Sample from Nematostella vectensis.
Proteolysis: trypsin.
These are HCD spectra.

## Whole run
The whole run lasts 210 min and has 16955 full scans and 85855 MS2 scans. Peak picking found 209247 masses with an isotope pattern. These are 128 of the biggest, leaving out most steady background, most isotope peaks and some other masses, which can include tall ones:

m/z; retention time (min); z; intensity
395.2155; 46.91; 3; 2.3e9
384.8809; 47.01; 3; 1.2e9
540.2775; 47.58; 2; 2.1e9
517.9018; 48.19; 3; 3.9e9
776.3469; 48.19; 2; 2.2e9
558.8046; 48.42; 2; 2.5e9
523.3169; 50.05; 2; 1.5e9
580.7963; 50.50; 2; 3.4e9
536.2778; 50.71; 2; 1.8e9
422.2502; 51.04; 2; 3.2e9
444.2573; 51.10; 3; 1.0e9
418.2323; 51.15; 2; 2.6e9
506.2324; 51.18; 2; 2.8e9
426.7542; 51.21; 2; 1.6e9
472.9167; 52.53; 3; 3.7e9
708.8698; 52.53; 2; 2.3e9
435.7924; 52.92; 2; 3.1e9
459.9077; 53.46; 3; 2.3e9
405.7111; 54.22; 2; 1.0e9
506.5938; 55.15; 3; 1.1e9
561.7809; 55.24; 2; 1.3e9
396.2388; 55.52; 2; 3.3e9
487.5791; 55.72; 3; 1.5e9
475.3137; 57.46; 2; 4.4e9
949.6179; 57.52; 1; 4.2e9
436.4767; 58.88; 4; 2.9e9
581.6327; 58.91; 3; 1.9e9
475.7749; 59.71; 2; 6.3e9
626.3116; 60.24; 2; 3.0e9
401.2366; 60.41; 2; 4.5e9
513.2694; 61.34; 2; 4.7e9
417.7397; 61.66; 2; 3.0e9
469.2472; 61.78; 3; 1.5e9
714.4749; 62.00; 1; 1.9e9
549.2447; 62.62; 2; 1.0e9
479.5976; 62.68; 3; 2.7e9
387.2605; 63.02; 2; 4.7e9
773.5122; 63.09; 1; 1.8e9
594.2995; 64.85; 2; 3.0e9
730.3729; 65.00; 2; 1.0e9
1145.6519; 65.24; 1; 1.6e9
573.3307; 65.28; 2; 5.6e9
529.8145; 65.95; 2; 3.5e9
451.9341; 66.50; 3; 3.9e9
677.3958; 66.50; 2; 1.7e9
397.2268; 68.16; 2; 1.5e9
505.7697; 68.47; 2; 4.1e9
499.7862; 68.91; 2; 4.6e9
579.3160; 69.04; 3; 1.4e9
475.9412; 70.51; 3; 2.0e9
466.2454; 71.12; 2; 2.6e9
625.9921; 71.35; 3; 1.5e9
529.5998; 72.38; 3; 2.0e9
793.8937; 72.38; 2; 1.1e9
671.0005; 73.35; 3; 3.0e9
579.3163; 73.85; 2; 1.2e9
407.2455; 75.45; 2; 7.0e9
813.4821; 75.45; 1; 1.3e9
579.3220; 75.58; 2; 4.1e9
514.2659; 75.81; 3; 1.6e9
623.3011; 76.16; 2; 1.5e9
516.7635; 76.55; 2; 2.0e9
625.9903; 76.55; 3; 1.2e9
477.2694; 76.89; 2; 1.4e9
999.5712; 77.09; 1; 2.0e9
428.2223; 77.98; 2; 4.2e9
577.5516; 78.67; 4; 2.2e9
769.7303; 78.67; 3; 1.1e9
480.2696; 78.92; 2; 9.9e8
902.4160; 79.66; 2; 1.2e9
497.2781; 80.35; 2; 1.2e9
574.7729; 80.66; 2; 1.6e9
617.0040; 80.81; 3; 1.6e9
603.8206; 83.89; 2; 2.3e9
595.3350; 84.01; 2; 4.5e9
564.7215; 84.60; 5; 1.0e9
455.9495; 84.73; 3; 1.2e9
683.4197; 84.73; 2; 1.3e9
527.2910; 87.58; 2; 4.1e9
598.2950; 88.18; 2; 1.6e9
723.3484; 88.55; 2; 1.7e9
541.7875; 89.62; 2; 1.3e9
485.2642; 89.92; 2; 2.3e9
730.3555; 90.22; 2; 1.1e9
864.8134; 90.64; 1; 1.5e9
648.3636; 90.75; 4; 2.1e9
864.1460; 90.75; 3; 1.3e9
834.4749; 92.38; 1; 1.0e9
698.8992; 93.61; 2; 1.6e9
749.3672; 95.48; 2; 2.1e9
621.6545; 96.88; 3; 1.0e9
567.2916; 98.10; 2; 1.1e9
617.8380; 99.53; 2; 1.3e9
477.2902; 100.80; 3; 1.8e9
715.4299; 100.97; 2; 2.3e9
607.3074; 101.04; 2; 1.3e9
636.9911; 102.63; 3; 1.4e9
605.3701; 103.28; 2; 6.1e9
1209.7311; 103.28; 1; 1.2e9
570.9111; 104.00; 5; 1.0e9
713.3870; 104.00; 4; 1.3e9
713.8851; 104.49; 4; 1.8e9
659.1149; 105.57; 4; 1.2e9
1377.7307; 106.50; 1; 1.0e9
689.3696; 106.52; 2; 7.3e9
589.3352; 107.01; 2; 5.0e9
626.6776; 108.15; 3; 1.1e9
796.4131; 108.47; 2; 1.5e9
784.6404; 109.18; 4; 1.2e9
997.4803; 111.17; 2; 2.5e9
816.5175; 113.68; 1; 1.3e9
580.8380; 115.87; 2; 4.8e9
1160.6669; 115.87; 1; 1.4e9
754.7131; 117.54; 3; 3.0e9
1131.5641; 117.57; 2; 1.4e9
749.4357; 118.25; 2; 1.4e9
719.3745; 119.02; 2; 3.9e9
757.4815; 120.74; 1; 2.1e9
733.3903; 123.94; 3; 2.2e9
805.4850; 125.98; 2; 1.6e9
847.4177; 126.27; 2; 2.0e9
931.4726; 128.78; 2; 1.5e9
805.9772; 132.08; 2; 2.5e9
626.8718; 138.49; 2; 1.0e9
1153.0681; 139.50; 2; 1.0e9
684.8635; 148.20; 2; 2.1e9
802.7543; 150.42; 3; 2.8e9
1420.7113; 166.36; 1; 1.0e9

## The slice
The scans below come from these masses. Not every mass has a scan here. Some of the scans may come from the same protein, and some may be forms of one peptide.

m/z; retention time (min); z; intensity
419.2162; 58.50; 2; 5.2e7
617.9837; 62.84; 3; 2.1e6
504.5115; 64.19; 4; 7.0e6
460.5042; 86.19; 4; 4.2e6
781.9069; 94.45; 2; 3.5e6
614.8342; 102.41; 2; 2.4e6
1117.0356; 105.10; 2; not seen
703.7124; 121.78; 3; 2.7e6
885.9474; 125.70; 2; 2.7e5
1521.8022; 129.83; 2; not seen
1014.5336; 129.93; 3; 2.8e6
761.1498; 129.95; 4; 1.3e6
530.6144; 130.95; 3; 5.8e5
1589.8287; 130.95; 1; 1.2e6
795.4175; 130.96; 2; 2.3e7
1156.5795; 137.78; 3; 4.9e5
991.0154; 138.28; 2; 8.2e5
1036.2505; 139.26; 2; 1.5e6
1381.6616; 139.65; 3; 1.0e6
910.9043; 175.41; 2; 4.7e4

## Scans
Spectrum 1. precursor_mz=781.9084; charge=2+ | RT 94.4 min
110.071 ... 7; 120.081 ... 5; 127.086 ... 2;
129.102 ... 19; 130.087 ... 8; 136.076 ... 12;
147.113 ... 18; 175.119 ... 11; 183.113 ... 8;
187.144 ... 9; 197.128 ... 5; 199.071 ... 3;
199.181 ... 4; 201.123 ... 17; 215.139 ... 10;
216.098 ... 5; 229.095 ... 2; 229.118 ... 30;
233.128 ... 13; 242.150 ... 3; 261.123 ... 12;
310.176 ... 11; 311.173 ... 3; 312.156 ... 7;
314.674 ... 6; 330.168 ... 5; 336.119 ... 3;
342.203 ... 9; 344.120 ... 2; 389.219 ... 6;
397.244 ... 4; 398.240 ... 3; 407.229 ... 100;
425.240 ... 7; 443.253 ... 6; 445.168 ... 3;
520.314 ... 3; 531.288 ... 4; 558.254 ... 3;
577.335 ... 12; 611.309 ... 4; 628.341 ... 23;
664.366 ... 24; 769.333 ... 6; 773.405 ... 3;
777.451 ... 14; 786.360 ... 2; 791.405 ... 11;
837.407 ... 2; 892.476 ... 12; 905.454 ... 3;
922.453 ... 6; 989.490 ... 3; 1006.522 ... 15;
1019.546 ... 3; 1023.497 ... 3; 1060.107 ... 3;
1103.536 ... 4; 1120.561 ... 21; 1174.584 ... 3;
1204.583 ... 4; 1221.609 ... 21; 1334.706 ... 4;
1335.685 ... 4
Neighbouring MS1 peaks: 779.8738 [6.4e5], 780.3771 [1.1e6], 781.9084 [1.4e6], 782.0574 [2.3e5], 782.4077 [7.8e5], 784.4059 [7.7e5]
Explained peaks:
147.113: y(1) +K
310.176: y(2) +Y
407.229: y(3) +P
520.314: y(4) +L
577.335: y(5) +G
664.366: y(6) +S
777.451: y(7) +I
892.476: y(8) +D
1006.522: y(9) +N
1120.561: y(10) +N
1221.609: y(11) +T
611.309: y(11)^2+
1334.706: y(12) +L
229.118: b(2) +LD
342.203: b(3) +L
443.253: b(4) +T
786.360: b(7) +NND
129.102: y(1)-H2O
130.087: y(1)-NH3
389.219: y(3)-H2O
989.490: y(9)-NH3
1103.536: y(10)-NH3
1204.583: y(11)-NH3
425.240: b(4)-H2O
769.333: b(7)-NH3
201.123: a(2)
187.144: int. LT-CO
197.128: int. LT-H2O
215.139: int. LT
216.098: int. TN
229.095: int. NN
233.128: int. PY-CO
261.123: int. PY
312.156: int. DLT-H2O
330.168: int. DLT
344.120: int. NND
445.168: int. TNND
136.076: imm. Y
Rank 1: LDLTNNDISGLPYK [very high, 99%]

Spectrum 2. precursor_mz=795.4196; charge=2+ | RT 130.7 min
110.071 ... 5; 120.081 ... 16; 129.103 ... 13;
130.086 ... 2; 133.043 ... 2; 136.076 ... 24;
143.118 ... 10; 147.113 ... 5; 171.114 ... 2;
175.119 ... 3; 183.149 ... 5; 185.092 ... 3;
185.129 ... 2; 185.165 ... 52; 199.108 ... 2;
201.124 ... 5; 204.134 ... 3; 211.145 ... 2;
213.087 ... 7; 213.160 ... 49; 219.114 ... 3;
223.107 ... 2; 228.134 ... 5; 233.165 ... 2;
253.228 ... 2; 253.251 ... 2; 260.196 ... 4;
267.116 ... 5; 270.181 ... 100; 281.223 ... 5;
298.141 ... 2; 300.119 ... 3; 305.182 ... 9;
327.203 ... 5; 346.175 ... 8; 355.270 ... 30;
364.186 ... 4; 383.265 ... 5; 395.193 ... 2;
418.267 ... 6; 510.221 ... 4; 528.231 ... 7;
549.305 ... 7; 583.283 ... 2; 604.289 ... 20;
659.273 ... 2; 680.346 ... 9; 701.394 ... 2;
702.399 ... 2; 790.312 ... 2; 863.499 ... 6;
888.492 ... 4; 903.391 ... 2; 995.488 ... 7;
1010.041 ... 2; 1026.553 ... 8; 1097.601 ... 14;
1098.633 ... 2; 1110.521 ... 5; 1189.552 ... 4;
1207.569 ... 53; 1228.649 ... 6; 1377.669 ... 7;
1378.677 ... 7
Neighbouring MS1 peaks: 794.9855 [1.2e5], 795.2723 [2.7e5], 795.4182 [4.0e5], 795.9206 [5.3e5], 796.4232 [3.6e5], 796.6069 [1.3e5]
Explained peaks:
147.113: y(1) +K
204.134: y(2) +G
305.182: y(3) +T
418.267: y(4) +L
549.305: y(5) +M
680.346: y(6) +M
995.488: y(9) +SLD
1110.521: y(10) +D
1207.569: y(11) +P
604.289: y(11)^2+
1377.669: y(13) +GL
213.160: b(2) +LV
270.181: b(3) +G
383.265: b(4) +L
129.103: y(1)-H2O
130.086: y(1)-NH3
1189.552: y(11)-H2O
185.165: a(2)
355.270: a(4)
143.118: int. GL-CO
171.114: int. GL
183.149: int. LP-CO
185.092: int. PD-CO
201.124: int. SL
211.145: int. LP
213.087: int. PD
300.119: int. PDS
528.231: int. PDSLD
659.273: int. PDSLDM
1378.677: y(13) isotope
Rank 1: LVGLPDSLDMMLTGK [very high, 99%]

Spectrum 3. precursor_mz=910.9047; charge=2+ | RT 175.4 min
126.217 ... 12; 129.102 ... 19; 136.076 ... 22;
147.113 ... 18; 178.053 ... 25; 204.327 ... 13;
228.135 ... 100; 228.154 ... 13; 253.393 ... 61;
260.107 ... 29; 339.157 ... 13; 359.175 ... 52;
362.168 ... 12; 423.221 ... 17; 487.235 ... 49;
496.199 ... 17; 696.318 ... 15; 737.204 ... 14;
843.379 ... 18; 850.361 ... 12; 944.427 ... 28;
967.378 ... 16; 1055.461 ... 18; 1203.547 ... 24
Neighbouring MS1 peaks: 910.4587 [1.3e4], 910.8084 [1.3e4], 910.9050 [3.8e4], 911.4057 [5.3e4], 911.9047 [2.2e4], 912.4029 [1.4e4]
Explained peaks:
147.113: y(1) +K
423.221: y(3) +FE
696.318: y(6) +SAD
843.379: y(7) +F
944.427: y(8) +T
1203.547: y(10) +MQ
228.135: b(2) +(carb)-AL
359.175: b(3) +M
487.235: b(4) +Q
129.102: y(1)-H2O
1055.461: y(9)-NH3
260.107: int. MQ
Rank 1: (carb)-ALMQMMQTFSADFEK [high, 90%]

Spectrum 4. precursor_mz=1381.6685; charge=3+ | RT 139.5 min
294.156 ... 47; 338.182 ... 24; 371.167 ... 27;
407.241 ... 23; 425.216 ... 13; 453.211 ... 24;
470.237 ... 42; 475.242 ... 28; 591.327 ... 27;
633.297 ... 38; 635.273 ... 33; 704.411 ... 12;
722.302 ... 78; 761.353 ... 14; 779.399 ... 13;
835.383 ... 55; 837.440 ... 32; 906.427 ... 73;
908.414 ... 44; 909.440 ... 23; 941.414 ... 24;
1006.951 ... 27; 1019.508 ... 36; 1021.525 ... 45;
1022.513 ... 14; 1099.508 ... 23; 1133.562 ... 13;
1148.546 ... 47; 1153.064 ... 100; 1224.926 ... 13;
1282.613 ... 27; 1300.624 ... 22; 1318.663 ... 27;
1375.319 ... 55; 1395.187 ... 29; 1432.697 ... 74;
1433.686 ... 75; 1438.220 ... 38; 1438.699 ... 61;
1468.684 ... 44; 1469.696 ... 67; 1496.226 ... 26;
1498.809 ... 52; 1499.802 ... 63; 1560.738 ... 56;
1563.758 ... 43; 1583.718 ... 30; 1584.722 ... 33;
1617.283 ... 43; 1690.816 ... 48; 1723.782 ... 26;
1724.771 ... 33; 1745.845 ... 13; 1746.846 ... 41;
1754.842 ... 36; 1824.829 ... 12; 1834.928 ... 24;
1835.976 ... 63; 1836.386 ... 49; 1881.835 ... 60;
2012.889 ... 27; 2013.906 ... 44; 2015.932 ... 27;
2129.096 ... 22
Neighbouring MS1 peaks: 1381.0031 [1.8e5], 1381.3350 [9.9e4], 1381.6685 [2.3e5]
Explained peaks:
338.182: y(2) +YR
475.242: y(3) +H
635.273: y(4) +C(cam)
722.302: y(5) +S
835.383: y(6) +L
906.427: y(7) +A
1019.508: y(8) +L
1148.546: y(9) +E
1318.663: y(11) +GL
1432.697: y(13) +GG
1563.758: y(14) +M
1723.782: y(15) +C(cam)
1824.829: y(16) +T
1881.835: y(17) +G
941.414: y(17)^2+
2012.889: y(18) +M
1006.951: y(18)^2+
1438.220: y(27)^2+
371.167: b(4)
470.237: b(5) +V
633.297: b(6) +Y
761.353: b(7) +Q
908.414: b(8) +F
1021.525: b(9) +L
1300.624: y(11)-H2O
1745.845: y(32)-NH3^2+
453.211: b(5)-NH3
1560.738: b(14)-NH3
1724.771: y(15) isotope
2013.906: y(18) isotope
Rank 1: GGQQVYQFLEDSPKPVVAAIMGTC(cam)MGGGLELALSC(cam)HYR isolated at M+3 [very high, 98%]

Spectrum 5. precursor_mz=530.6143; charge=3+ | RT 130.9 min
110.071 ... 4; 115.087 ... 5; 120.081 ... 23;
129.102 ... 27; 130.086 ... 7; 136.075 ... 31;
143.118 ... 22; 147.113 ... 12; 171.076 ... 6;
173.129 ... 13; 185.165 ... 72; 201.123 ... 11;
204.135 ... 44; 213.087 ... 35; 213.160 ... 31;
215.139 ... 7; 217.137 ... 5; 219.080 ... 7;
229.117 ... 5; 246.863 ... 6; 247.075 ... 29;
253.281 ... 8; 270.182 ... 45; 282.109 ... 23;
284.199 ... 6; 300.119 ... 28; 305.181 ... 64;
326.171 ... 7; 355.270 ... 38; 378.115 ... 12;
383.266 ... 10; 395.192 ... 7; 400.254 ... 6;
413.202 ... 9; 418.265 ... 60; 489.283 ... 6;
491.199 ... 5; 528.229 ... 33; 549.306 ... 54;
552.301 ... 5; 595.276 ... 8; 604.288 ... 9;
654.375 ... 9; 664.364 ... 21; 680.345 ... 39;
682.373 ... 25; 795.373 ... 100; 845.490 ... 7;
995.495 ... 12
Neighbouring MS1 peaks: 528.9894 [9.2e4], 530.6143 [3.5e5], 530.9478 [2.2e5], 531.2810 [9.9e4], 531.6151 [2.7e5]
Same neutral mass as scan 2, at another charge and at about the same time. Shared peaks include scan 2's y(1), y(2), y(3), y(4), y(5), y(6), y(9) and y(11)^2+.
Explained peaks:
147.113: y(1) +K
204.135: y(2) +G
305.181: y(3) +T
418.265: y(4) +L
549.306: y(5) +M
680.345: y(6) +M
795.373: y(7) +D
995.495: y(9) +SL
604.288: y(11)^2+ +PD
213.160: b(2) +LV
270.182: b(3) +G
383.266: b(4) +L
682.373: b(7) +PDS
129.102: y(1)-H2O
130.086: y(1)-NH3
400.254: y(4)-H2O
201.123: y(4)-NH3^2+
664.364: b(7)-H2O
185.165: a(2)
355.270: a(4)
213.087: int. PD
215.139: int. LT
219.080: int. DM-CO
229.117: int. LD
247.075: int. DM
282.109: int. PDS-H2O
300.119: int. PDS
326.171: int. LPD
378.115: int. DMM
413.202: int. LPDS
491.199: int. LDMM
528.229: int. PDSLD
Rank 1: LVGLPDSLDMMLTGK [very high, 99%]

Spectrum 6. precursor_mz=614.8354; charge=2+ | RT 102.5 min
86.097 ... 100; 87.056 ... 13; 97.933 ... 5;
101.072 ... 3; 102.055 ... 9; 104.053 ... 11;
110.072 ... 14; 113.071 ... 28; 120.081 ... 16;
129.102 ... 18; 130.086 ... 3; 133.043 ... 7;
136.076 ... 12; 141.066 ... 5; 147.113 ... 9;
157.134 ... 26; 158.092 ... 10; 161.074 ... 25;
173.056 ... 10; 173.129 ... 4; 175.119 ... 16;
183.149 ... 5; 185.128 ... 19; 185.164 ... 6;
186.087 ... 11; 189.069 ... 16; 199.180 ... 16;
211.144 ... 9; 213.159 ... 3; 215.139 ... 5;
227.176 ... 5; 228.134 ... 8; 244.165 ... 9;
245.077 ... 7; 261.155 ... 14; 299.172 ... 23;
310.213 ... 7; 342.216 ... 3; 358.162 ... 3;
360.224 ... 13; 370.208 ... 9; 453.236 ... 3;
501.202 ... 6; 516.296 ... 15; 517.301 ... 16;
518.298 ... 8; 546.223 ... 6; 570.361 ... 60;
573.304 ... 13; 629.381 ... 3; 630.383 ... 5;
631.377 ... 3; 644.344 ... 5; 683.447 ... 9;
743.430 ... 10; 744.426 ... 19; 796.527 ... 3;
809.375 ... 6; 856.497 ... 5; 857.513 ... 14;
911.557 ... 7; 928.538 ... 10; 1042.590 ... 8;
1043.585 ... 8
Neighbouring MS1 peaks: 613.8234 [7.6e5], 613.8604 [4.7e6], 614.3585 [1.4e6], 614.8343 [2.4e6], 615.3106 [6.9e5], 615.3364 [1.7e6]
Explained peaks:
147.113: y(1) +K
261.155: y(2) +N
360.224: y(3) +V
570.361: y(5) +PI
683.447: y(6) +I
796.527: y(7) +L
911.557: y(8) +D
189.069: b(2) +GM
546.223: b(5) +EDL
129.102: y(1)-H2O
130.086: y(1)-NH3
342.216: y(3)-H2O
161.074: a(2)
310.213: int. PIV
358.162: int. EDL
86.097: imm. L/I
87.056: imm. N
102.055: imm. E
104.053: imm. M
Rank 1: GMEDLIPIVNK [very high, 99%]

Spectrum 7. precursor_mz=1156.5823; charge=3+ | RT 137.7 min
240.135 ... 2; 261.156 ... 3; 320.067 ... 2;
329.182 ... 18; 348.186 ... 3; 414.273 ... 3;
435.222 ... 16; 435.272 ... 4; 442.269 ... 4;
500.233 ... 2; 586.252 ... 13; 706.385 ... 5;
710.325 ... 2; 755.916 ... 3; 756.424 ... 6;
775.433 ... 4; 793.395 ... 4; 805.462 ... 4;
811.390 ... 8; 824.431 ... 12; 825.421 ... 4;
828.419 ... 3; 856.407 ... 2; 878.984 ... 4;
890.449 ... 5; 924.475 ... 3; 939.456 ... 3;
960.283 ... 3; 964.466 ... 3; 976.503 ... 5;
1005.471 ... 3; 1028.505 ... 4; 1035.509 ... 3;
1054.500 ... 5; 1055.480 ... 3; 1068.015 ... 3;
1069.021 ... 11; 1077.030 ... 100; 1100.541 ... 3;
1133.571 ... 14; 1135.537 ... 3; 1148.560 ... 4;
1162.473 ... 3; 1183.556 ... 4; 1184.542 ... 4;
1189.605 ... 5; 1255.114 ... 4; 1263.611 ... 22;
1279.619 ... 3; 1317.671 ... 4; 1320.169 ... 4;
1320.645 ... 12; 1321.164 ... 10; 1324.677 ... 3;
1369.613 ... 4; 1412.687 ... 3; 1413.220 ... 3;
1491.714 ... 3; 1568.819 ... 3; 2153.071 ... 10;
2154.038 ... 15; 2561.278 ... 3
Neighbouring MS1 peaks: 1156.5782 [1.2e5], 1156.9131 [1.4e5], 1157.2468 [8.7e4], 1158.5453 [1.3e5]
Explained peaks:
261.156: y(2) +NK
348.186: y(3) +S
435.222: y(4) +S
775.433: y(7) +LNI
890.449: y(8) +D
1005.471: y(9) +D
1189.605: y(11) +AL
1317.671: y(12) +Q
1028.505: y(18)^2+
2153.071: y(19) +P
1077.030: y(19)^2+
1133.571: y(20)^2+ +L
1263.611: y(22)^2+ +EM
1320.169: y(23)^2+ +L
1412.687: y(25)^2+ +NA
329.182: b(3) +TLN
442.269: b(4) +L
828.419: b(8)
1100.541: y(10)-H2O
1068.015: y(19)-H2O^2+
1255.114: y(22)-NH3^2+
811.390: b(8)-NH3
924.475: b(9)-NH3
1183.556: b(11)-H2O
1184.542: b(11)-NH3
414.273: a(4)
586.252: int. PPEFD
Rank 1: TLNLSNNALEMLPPEFDHLQALDDLNISSNK isolated at M+1 [very high, 98%]

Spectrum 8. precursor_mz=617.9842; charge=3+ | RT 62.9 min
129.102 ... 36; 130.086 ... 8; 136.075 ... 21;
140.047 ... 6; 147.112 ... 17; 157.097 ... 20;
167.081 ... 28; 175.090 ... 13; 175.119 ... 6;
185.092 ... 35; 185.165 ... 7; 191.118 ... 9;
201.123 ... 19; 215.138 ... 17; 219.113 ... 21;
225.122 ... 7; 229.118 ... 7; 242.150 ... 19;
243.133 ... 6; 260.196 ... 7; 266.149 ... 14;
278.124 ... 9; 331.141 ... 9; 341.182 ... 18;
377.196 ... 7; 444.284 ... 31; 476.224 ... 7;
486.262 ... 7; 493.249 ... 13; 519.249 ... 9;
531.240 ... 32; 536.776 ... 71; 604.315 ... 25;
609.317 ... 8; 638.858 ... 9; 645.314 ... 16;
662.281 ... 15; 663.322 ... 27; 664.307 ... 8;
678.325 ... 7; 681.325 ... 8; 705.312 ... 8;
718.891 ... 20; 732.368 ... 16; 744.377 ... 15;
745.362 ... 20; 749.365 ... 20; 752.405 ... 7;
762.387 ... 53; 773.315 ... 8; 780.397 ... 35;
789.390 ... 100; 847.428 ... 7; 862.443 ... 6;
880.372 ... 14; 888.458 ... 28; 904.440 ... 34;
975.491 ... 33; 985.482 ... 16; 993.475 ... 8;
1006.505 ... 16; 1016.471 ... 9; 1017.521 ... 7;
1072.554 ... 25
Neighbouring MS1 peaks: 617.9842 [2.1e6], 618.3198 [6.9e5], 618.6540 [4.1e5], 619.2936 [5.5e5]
Explained peaks:
147.112: y(1) +K
260.196: y(2) +L
444.284: y(4) +PS
604.315: y(5) +C(cam)
732.368: y(6) +Q
789.390: y(7) +G
888.458: y(8) +V
975.491: y(9) +S
1072.554: y(10) +P
536.776: y(10)^2+
862.443: y(16)^2+
493.249: b(4)
681.325: b(6) +TS
780.397: b(7) +V
129.102: y(1)-H2O
130.086: y(1)-NH3
476.224: b(4)-NH3
663.322: b(6)-H2O
664.307: b(6)-NH3
762.387: b(7)-H2O
752.405: a(7)
157.097: int. VG
167.081: int. PS-H2O
185.092: int. PS
201.123: int. SL
215.138: int. LT
341.182: int. PSVG
Rank 1: QNHLTSVPSVGQC(cam)PSLK [very high, 99%]

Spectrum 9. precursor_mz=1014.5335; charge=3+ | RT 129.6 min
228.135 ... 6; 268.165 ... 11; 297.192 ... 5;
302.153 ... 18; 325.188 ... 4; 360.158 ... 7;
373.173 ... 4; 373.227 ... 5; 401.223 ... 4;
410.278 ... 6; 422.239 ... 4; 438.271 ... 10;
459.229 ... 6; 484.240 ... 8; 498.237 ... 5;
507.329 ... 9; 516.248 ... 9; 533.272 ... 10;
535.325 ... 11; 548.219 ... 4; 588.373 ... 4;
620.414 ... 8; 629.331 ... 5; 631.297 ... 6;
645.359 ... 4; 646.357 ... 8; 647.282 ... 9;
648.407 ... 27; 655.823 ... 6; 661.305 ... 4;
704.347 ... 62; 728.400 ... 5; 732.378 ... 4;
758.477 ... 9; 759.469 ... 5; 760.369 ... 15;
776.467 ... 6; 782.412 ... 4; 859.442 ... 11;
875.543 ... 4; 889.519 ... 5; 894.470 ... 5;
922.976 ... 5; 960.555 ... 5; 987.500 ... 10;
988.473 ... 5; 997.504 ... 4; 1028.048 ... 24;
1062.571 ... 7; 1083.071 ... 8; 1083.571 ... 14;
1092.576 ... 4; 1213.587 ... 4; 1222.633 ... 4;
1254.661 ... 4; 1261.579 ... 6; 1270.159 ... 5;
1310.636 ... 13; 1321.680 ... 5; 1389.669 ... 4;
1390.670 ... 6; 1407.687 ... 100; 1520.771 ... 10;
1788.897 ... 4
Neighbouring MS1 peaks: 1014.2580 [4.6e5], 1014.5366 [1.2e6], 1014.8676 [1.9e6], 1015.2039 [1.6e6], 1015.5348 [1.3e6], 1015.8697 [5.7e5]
Explained peaks:
645.359: y(5)
782.412: y(6) +H
997.504: y(8) +NT
1213.587: y(10) +SE
1310.636: y(11) +P
655.823: y(11)^2+
1407.687: y(12) +P
704.347: y(12)^2+
1520.771: y(13) +L
894.470: y(16)^2+ +PGL
922.976: y(17)^2+ +G
1028.048: y(19)^2+ +PL
302.153: b(3) +MGL
401.223: b(4) +V
516.248: b(5) +D
647.282: b(6) +M
760.369: b(7) +L
859.442: b(8) +V
987.500: b(9) +Q
1254.661: b(12) +PLG
1389.669: y(12)-H2O
1390.670: y(12)-NH3
1083.071: y(20)-H2O^2+
1083.571: y(20)-NH3^2+
498.237: b(5)-H2O
373.227: a(4)
732.378: a(7)
228.135: int. VQ
268.165: int. PLG
325.188: int. VQP
360.158: int. DML
422.239: int. PLGPG
438.271: int. LVQP
459.229: int. LVDM
535.325: int. PLGPGL
Rank 1: MGLVDMLVQPLGPGLLPPSENTHQQLEK [very high, 99%]

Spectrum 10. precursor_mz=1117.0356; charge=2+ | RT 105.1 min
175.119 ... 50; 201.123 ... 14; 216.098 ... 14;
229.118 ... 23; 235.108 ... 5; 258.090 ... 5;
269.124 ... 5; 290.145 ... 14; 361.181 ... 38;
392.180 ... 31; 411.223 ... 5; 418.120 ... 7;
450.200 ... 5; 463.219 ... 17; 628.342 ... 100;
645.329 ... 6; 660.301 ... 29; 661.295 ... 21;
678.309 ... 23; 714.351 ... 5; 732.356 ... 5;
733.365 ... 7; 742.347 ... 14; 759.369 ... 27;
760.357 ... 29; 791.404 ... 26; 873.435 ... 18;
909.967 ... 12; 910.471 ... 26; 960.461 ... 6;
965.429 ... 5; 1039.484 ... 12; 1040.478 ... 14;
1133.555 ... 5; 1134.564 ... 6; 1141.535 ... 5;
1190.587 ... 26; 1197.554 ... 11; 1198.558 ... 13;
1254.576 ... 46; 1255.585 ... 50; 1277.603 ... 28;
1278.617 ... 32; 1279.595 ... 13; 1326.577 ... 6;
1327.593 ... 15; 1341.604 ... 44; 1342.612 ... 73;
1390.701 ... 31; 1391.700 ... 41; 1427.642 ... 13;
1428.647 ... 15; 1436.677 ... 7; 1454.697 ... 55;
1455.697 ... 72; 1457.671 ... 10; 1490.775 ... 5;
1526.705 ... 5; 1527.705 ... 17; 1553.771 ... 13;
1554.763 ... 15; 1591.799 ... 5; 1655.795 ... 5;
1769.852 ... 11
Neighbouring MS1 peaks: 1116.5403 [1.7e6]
Explained peaks: -
Rank 1: no peptide assigned

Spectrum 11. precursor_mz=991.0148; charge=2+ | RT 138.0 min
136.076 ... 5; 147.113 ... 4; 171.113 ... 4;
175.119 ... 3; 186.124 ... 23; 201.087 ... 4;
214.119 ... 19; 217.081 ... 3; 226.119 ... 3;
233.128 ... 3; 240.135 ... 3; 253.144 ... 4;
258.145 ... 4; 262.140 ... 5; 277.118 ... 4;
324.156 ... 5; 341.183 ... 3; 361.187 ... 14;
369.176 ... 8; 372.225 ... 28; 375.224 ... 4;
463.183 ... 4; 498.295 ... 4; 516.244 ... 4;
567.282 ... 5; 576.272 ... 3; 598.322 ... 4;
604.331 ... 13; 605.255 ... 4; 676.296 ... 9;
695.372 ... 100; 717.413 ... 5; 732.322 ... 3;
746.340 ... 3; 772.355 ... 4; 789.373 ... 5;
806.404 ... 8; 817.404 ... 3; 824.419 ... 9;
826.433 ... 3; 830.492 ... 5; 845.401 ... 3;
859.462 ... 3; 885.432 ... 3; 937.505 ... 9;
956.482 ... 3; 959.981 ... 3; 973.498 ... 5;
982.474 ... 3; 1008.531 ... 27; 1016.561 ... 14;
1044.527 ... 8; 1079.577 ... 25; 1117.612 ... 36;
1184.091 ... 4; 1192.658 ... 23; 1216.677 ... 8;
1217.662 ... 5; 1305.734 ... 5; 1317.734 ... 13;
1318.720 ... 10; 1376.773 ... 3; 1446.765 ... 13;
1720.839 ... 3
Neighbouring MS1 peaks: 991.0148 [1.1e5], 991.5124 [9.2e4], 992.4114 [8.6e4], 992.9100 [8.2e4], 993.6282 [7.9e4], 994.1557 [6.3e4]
Explained peaks:
147.113: y(1) +K
372.225: y(3) +PQ
598.322: y(5) +PE
695.372: y(6) +P
824.419: y(7) +E
937.505: y(8) +L
1008.531: y(9) +A
1079.577: y(10) +A
1192.658: y(11) +L
1305.734: y(12) +I
1376.773: y(13) +A
214.119: b(2) +NV
361.187: b(3) +F
605.255: b(5) +DE
676.296: b(6) +A
789.373: b(7) +I
973.498: b(9) +LA
1044.527: b(10) +A
258.145: y(2)-NH3
806.404: y(7)-H2O
772.355: b(7)-NH3
885.432: b(8)-NH3
956.482: b(9)-NH3
186.124: a(2)
201.087: int. EA
226.119: int. PQ
324.156: int. EPP
463.183: int. FDEA
Rank 1: NVFDEAILAALEPPEPQK [very high, 99%]

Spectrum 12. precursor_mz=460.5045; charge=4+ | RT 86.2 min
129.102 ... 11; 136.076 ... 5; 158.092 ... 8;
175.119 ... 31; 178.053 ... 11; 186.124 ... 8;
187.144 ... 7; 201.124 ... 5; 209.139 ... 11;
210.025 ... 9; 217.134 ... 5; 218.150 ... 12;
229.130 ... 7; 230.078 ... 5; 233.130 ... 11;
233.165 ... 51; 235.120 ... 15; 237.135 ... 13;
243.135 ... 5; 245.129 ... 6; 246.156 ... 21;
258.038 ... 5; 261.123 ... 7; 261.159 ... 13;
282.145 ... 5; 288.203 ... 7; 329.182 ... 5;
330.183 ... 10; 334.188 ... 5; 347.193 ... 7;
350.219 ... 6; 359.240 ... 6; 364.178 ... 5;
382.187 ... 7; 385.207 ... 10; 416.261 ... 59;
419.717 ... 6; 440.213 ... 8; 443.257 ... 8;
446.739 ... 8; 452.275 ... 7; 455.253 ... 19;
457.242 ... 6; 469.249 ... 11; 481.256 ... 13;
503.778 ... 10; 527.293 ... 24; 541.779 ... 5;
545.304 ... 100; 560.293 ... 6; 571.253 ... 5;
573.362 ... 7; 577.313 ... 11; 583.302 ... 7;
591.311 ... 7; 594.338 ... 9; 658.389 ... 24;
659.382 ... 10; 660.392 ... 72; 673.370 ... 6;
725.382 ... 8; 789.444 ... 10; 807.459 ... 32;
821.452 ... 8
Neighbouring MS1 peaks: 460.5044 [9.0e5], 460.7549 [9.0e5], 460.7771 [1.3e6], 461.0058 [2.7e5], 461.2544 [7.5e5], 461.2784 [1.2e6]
Explained peaks:
175.119: y(1) +R
246.156: y(2) +A
359.240: y(3) +L
416.261: y(4) +G
545.304: y(5) +E
658.389: y(6) +I
245.129: b(2) +FP
382.187: b(3) +H
481.256: b(4) +V
594.338: b(5) +I
725.382: b(6) +M
541.779: b(9)^2+ +KDN
591.311: b(10)^2+ +V
158.092: y(1)-NH3
229.130: y(2)-NH3
527.293: y(5)-H2O
364.178: b(3)-H2O
217.134: a(2)
209.139: int. HV-CO
230.078: int. DN
235.120: int. PH
237.135: int. HV
243.135: int. IE
334.188: int. PHV
350.219: int. HVI
457.242: int. KDNV
Rank 1: FPHVIMKDNVIEGLAR [very high, 99%]

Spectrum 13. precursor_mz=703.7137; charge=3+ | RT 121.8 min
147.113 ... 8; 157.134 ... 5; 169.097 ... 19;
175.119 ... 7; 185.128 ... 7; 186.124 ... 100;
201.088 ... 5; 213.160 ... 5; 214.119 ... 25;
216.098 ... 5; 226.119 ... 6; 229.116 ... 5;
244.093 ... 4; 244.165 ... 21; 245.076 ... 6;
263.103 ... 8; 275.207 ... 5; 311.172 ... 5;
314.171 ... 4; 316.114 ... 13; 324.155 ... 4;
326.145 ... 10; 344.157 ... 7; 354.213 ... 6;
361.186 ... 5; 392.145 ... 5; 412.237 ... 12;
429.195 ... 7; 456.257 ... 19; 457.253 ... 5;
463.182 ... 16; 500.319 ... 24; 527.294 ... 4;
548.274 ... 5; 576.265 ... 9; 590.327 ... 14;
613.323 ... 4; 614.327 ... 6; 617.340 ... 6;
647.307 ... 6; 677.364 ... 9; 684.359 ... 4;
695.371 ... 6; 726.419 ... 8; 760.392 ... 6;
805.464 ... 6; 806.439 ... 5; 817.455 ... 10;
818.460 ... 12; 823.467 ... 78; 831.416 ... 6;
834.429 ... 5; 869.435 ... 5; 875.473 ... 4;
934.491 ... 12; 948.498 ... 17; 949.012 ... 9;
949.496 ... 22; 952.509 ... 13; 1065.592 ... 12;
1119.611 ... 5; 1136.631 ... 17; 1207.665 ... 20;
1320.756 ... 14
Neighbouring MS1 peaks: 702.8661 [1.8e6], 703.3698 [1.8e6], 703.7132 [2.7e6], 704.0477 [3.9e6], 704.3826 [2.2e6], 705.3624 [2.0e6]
Relative to scan 11, the neutral mass is about 128.10 Da heavier. Shared peaks include that scan's b(2), b(3) and y(1). Moved by the same mass: scan 11's y(3) to 500.319 (y(4) here), y(5) to 726.419 (y(6) here), y(6) to 823.467 (y(7) here), y(7) to 952.509 (y(8) here), y(8) to 1065.592 (y(9) here).
Explained peaks:
147.113: y(1) +K
275.207: y(2) +K
500.319: y(4) +PQ
726.419: y(6) +PE
823.467: y(7) +P
412.237: y(7)^2+
952.509: y(8) +E
1065.592: y(9) +L
1136.631: y(10) +A
1207.665: y(11) +A
1320.756: y(12) +L
817.455: y(15)^2+ +EAI
214.119: b(2) +NV
361.186: b(3) +F
806.439: y(7)-NH3
934.491: y(8)-H2O
1119.611: y(10)-NH3
344.157: b(3)-NH3
186.124: a(2)
157.134: int. AI-CO
185.128: int. AI
201.088: int. EA
226.119: int. PQ
245.076: int. DE
263.103: int. FD
314.171: int. EAI
316.114: int. DEA
324.155: int. EPP
354.213: int. PQK
392.145: int. FDE
429.195: int. DEAI
463.182: int. FDEA
677.364: int. PPEPQK
Rank 1: NVFDEAILAALEPPEPQKK [very high, 99%]

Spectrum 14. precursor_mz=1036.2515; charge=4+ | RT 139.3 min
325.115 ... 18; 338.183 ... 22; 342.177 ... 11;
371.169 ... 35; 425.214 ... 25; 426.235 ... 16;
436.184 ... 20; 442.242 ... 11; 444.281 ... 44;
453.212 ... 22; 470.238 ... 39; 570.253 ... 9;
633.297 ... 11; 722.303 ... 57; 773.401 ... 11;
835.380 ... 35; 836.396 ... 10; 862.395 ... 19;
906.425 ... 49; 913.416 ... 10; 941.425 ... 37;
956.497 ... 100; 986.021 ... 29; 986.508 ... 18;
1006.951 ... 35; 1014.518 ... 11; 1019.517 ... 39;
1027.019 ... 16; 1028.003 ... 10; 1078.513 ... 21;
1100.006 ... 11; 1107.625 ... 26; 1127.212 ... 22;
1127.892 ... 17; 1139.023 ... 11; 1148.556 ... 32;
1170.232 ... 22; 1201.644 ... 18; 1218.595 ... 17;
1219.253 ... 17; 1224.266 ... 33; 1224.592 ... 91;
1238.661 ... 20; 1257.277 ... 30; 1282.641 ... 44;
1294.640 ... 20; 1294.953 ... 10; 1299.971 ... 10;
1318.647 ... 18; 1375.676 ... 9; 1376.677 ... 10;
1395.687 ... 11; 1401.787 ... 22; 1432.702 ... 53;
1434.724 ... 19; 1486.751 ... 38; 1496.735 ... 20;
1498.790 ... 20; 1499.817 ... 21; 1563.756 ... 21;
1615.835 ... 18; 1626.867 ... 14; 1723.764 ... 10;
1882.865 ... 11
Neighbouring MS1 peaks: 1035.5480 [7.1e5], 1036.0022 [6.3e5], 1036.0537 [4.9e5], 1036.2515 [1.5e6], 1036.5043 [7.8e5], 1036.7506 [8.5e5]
Explained peaks:
338.183: y(2) +YR
722.303: y(5) +SC(cam)H
835.380: y(6) +L
906.425: y(7) +A
1019.517: y(8) +L
1148.556: y(9) +E
1318.647: y(11) +GL
1375.676: y(12) +G
1432.702: y(13) +G
1563.756: y(14) +M
1723.764: y(15) +C(cam)
862.395: y(15)^2+
941.425: y(17)^2+ +GT
1006.951: y(18)^2+ +M
1127.212: y(31)^3+
1224.266: y(33)^3+ +YQ
1257.277: y(34)^3+ +V
1299.971: y(35)^3+ +Q
371.169: b(4)
470.238: b(5) +V
633.297: b(6) +Y
1496.735: b(29)^2+
1224.592: y(23)-H2O^2+
453.212: b(5)-NH3
442.242: a(5)
1376.677: y(12) isotope
Rank 1: GGQQVYQFLEDSPKPVVAAIMGTC(cam)MGGGLELALSC(cam)HYR isolated at M+2 [high, 90%]

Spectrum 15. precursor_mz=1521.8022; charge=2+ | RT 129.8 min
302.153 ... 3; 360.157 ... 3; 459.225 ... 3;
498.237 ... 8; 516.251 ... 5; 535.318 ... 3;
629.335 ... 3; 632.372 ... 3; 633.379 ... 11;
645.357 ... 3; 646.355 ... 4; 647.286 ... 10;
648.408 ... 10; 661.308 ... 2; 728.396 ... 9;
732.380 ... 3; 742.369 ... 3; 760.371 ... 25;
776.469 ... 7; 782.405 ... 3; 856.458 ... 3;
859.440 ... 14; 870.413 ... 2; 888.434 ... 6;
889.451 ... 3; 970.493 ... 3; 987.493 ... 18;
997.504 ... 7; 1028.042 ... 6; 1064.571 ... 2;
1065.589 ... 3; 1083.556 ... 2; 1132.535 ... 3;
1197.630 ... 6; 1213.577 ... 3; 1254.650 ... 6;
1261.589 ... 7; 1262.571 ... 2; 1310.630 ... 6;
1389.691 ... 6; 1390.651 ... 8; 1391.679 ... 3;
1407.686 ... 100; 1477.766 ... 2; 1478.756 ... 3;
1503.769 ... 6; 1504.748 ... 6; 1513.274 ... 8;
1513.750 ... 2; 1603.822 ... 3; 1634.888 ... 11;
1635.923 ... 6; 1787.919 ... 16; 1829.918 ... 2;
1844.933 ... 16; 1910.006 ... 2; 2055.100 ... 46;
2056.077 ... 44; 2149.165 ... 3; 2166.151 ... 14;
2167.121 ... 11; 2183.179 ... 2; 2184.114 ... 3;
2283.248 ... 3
Explained peaks:
645.357: y(5)
782.405: y(6) +H
997.504: y(8) +NT
1213.577: y(10) +SE
1310.630: y(11) +P
1407.686: y(12) +P
1787.919: y(16)
1844.933: y(17) +G
2055.100: y(19) +PL
1028.042: y(19)^2+
302.153: b(3) +MGL
516.251: b(5) +VD
647.286: b(6) +M
760.371: b(7) +L
859.440: b(8) +V
987.493: b(9) +Q
1197.630: b(11) +PL
1254.650: b(12) +G
1634.888: b(16)
1389.691: y(12)-H2O
1390.651: y(12)-NH3
1083.556: y(20)-NH3^2+
498.237: b(5)-H2O
742.369: b(7)-H2O
1391.679: b(14)-NH3
732.380: a(7)
360.157: int. DML
459.225: int. LVDM
646.355: y(5) isotope
Rank 1: MGLVDMLVQPLGPGLLPPSENTHQQLEK isolated at M+1 [very high, 99%]

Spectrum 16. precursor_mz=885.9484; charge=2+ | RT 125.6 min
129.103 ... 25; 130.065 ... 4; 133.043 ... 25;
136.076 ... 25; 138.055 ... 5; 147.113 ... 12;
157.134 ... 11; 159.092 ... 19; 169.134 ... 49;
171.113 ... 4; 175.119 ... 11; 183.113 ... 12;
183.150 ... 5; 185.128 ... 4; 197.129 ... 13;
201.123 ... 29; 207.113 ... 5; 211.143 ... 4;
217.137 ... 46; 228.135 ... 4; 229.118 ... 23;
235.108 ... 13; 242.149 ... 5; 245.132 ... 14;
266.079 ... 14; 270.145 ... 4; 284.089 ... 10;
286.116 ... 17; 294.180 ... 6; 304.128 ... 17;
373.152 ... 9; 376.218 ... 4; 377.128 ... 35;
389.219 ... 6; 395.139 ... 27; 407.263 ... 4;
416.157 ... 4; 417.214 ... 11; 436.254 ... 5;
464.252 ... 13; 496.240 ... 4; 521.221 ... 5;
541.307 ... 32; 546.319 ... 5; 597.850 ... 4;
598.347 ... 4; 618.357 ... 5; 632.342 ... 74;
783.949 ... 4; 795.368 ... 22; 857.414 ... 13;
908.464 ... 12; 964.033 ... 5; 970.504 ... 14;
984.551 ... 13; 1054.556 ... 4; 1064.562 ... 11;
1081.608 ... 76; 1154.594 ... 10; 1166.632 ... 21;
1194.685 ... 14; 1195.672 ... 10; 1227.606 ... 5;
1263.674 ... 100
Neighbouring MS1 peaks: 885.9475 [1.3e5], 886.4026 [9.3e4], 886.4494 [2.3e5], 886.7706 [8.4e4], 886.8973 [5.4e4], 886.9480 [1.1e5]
Explained peaks:
175.119: y(1) +R
857.414: y(7)
970.504: y(8) +L
1166.632: y(10) +PV
1263.674: y(11) +P
632.342: y(11)^2+
235.108: b(2) +FS
395.139: b(3) +C(cam)
377.128: b(3)-H2O
207.113: a(2)
294.180: int. PPV
407.263: int. LPPV
133.043: imm. C(cam)
136.076: imm. Y
Rank 1: FSC(cam)LPPVLYSMTSLR [very high, 99%]

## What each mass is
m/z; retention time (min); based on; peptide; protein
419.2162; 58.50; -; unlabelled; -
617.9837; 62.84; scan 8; QNHLTSVPSVGQC(cam)PSLK; Leucine-rich repeat-containing protein 40 (A7RKB1)
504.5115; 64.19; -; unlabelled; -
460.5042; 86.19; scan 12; FPHVIMKDNVIEGLAR; enoyl-CoA hydratase (A7SF39)
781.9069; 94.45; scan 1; LDLTNNDISGLPYK; Leucine-rich repeat-containing protein 40 (A7RKB1)
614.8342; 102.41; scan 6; GMEDLIPIVNK; dynamin GTPase (A7SVT4)
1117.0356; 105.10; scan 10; unlabelled; -
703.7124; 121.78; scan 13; NVFDEAILAALEPPEPQKK; Uncharacterized protein (A7SFJ1)
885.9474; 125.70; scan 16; FSC(cam)LPPVLYSMTSLR; Leucine-rich repeat-containing protein 40 (A7RKB1)
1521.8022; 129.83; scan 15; MGLVDMLVQPLGPGLLPPSENTHQQLEK isolated at M+1; enoyl-CoA hydratase (A7SF39)
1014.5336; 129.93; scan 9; MGLVDMLVQPLGPGLLPPSENTHQQLEK; enoyl-CoA hydratase (A7SF39)
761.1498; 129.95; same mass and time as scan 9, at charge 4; MGLVDMLVQPLGPGLLPPSENTHQQLEK; enoyl-CoA hydratase (A7SF39)
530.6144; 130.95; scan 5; LVGLPDSLDMMLTGK; enoyl-CoA hydratase (A7SF39)
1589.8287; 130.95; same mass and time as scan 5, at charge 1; LVGLPDSLDMMLTGK; enoyl-CoA hydratase (A7SF39)
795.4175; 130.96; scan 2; LVGLPDSLDMMLTGK; enoyl-CoA hydratase (A7SF39)
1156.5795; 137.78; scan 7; TLNLSNNALEMLPPEFDHLQALDDLNISSNK isolated at M+1; Leucine-rich repeat-containing protein 40 (A7RKB1)
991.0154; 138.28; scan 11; NVFDEAILAALEPPEPQK; Uncharacterized protein (A7SFJ1)
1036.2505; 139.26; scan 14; GGQQVYQFLEDSPKPVVAAIMGTC(cam)MGGGLELALSC(cam)HYR isolated at M+2; enoyl-CoA hydratase (A7SF39)
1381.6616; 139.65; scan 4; GGQQVYQFLEDSPKPVVAAIMGTC(cam)MGGGLELALSC(cam)HYR isolated at M+3; enoyl-CoA hydratase (A7SF39)
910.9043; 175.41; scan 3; (carb)-ALMQMMQTFSADFEK; dynamin GTPase (A7SVT4)

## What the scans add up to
- Scans 1, 7, 8 and 16: 4 peptides of Leucine-rich repeat-containing protein 40 (NEMVEDRAFT_v1g159727, A7RKB1). These scans cover residues 195-225, 246-262, 311-324 and 507-521 of its 602 residues.
- Scans 2, 4, 5, 9, 12, 14 and 15: 4 peptides of enoyl-CoA hydratase (NEMVEDRAFT_v1g189124, A7SF39). These scans cover residues 130-167, 199-213, 223-250 and 395-410 of its 455 residues.
- Scans 3 and 6: 2 peptides of dynamin GTPase (NEMVEDRAFT_v1g174867, A7SVT4). These scans cover residues 5-15 and 328-342 of its 498 residues.
- Scans 11 and 13: 2 peptides of Uncharacterized protein (NEMVEDRAFT_v1g189251, A7SFJ1). These scans cover residues 167-185 of its 191 residues.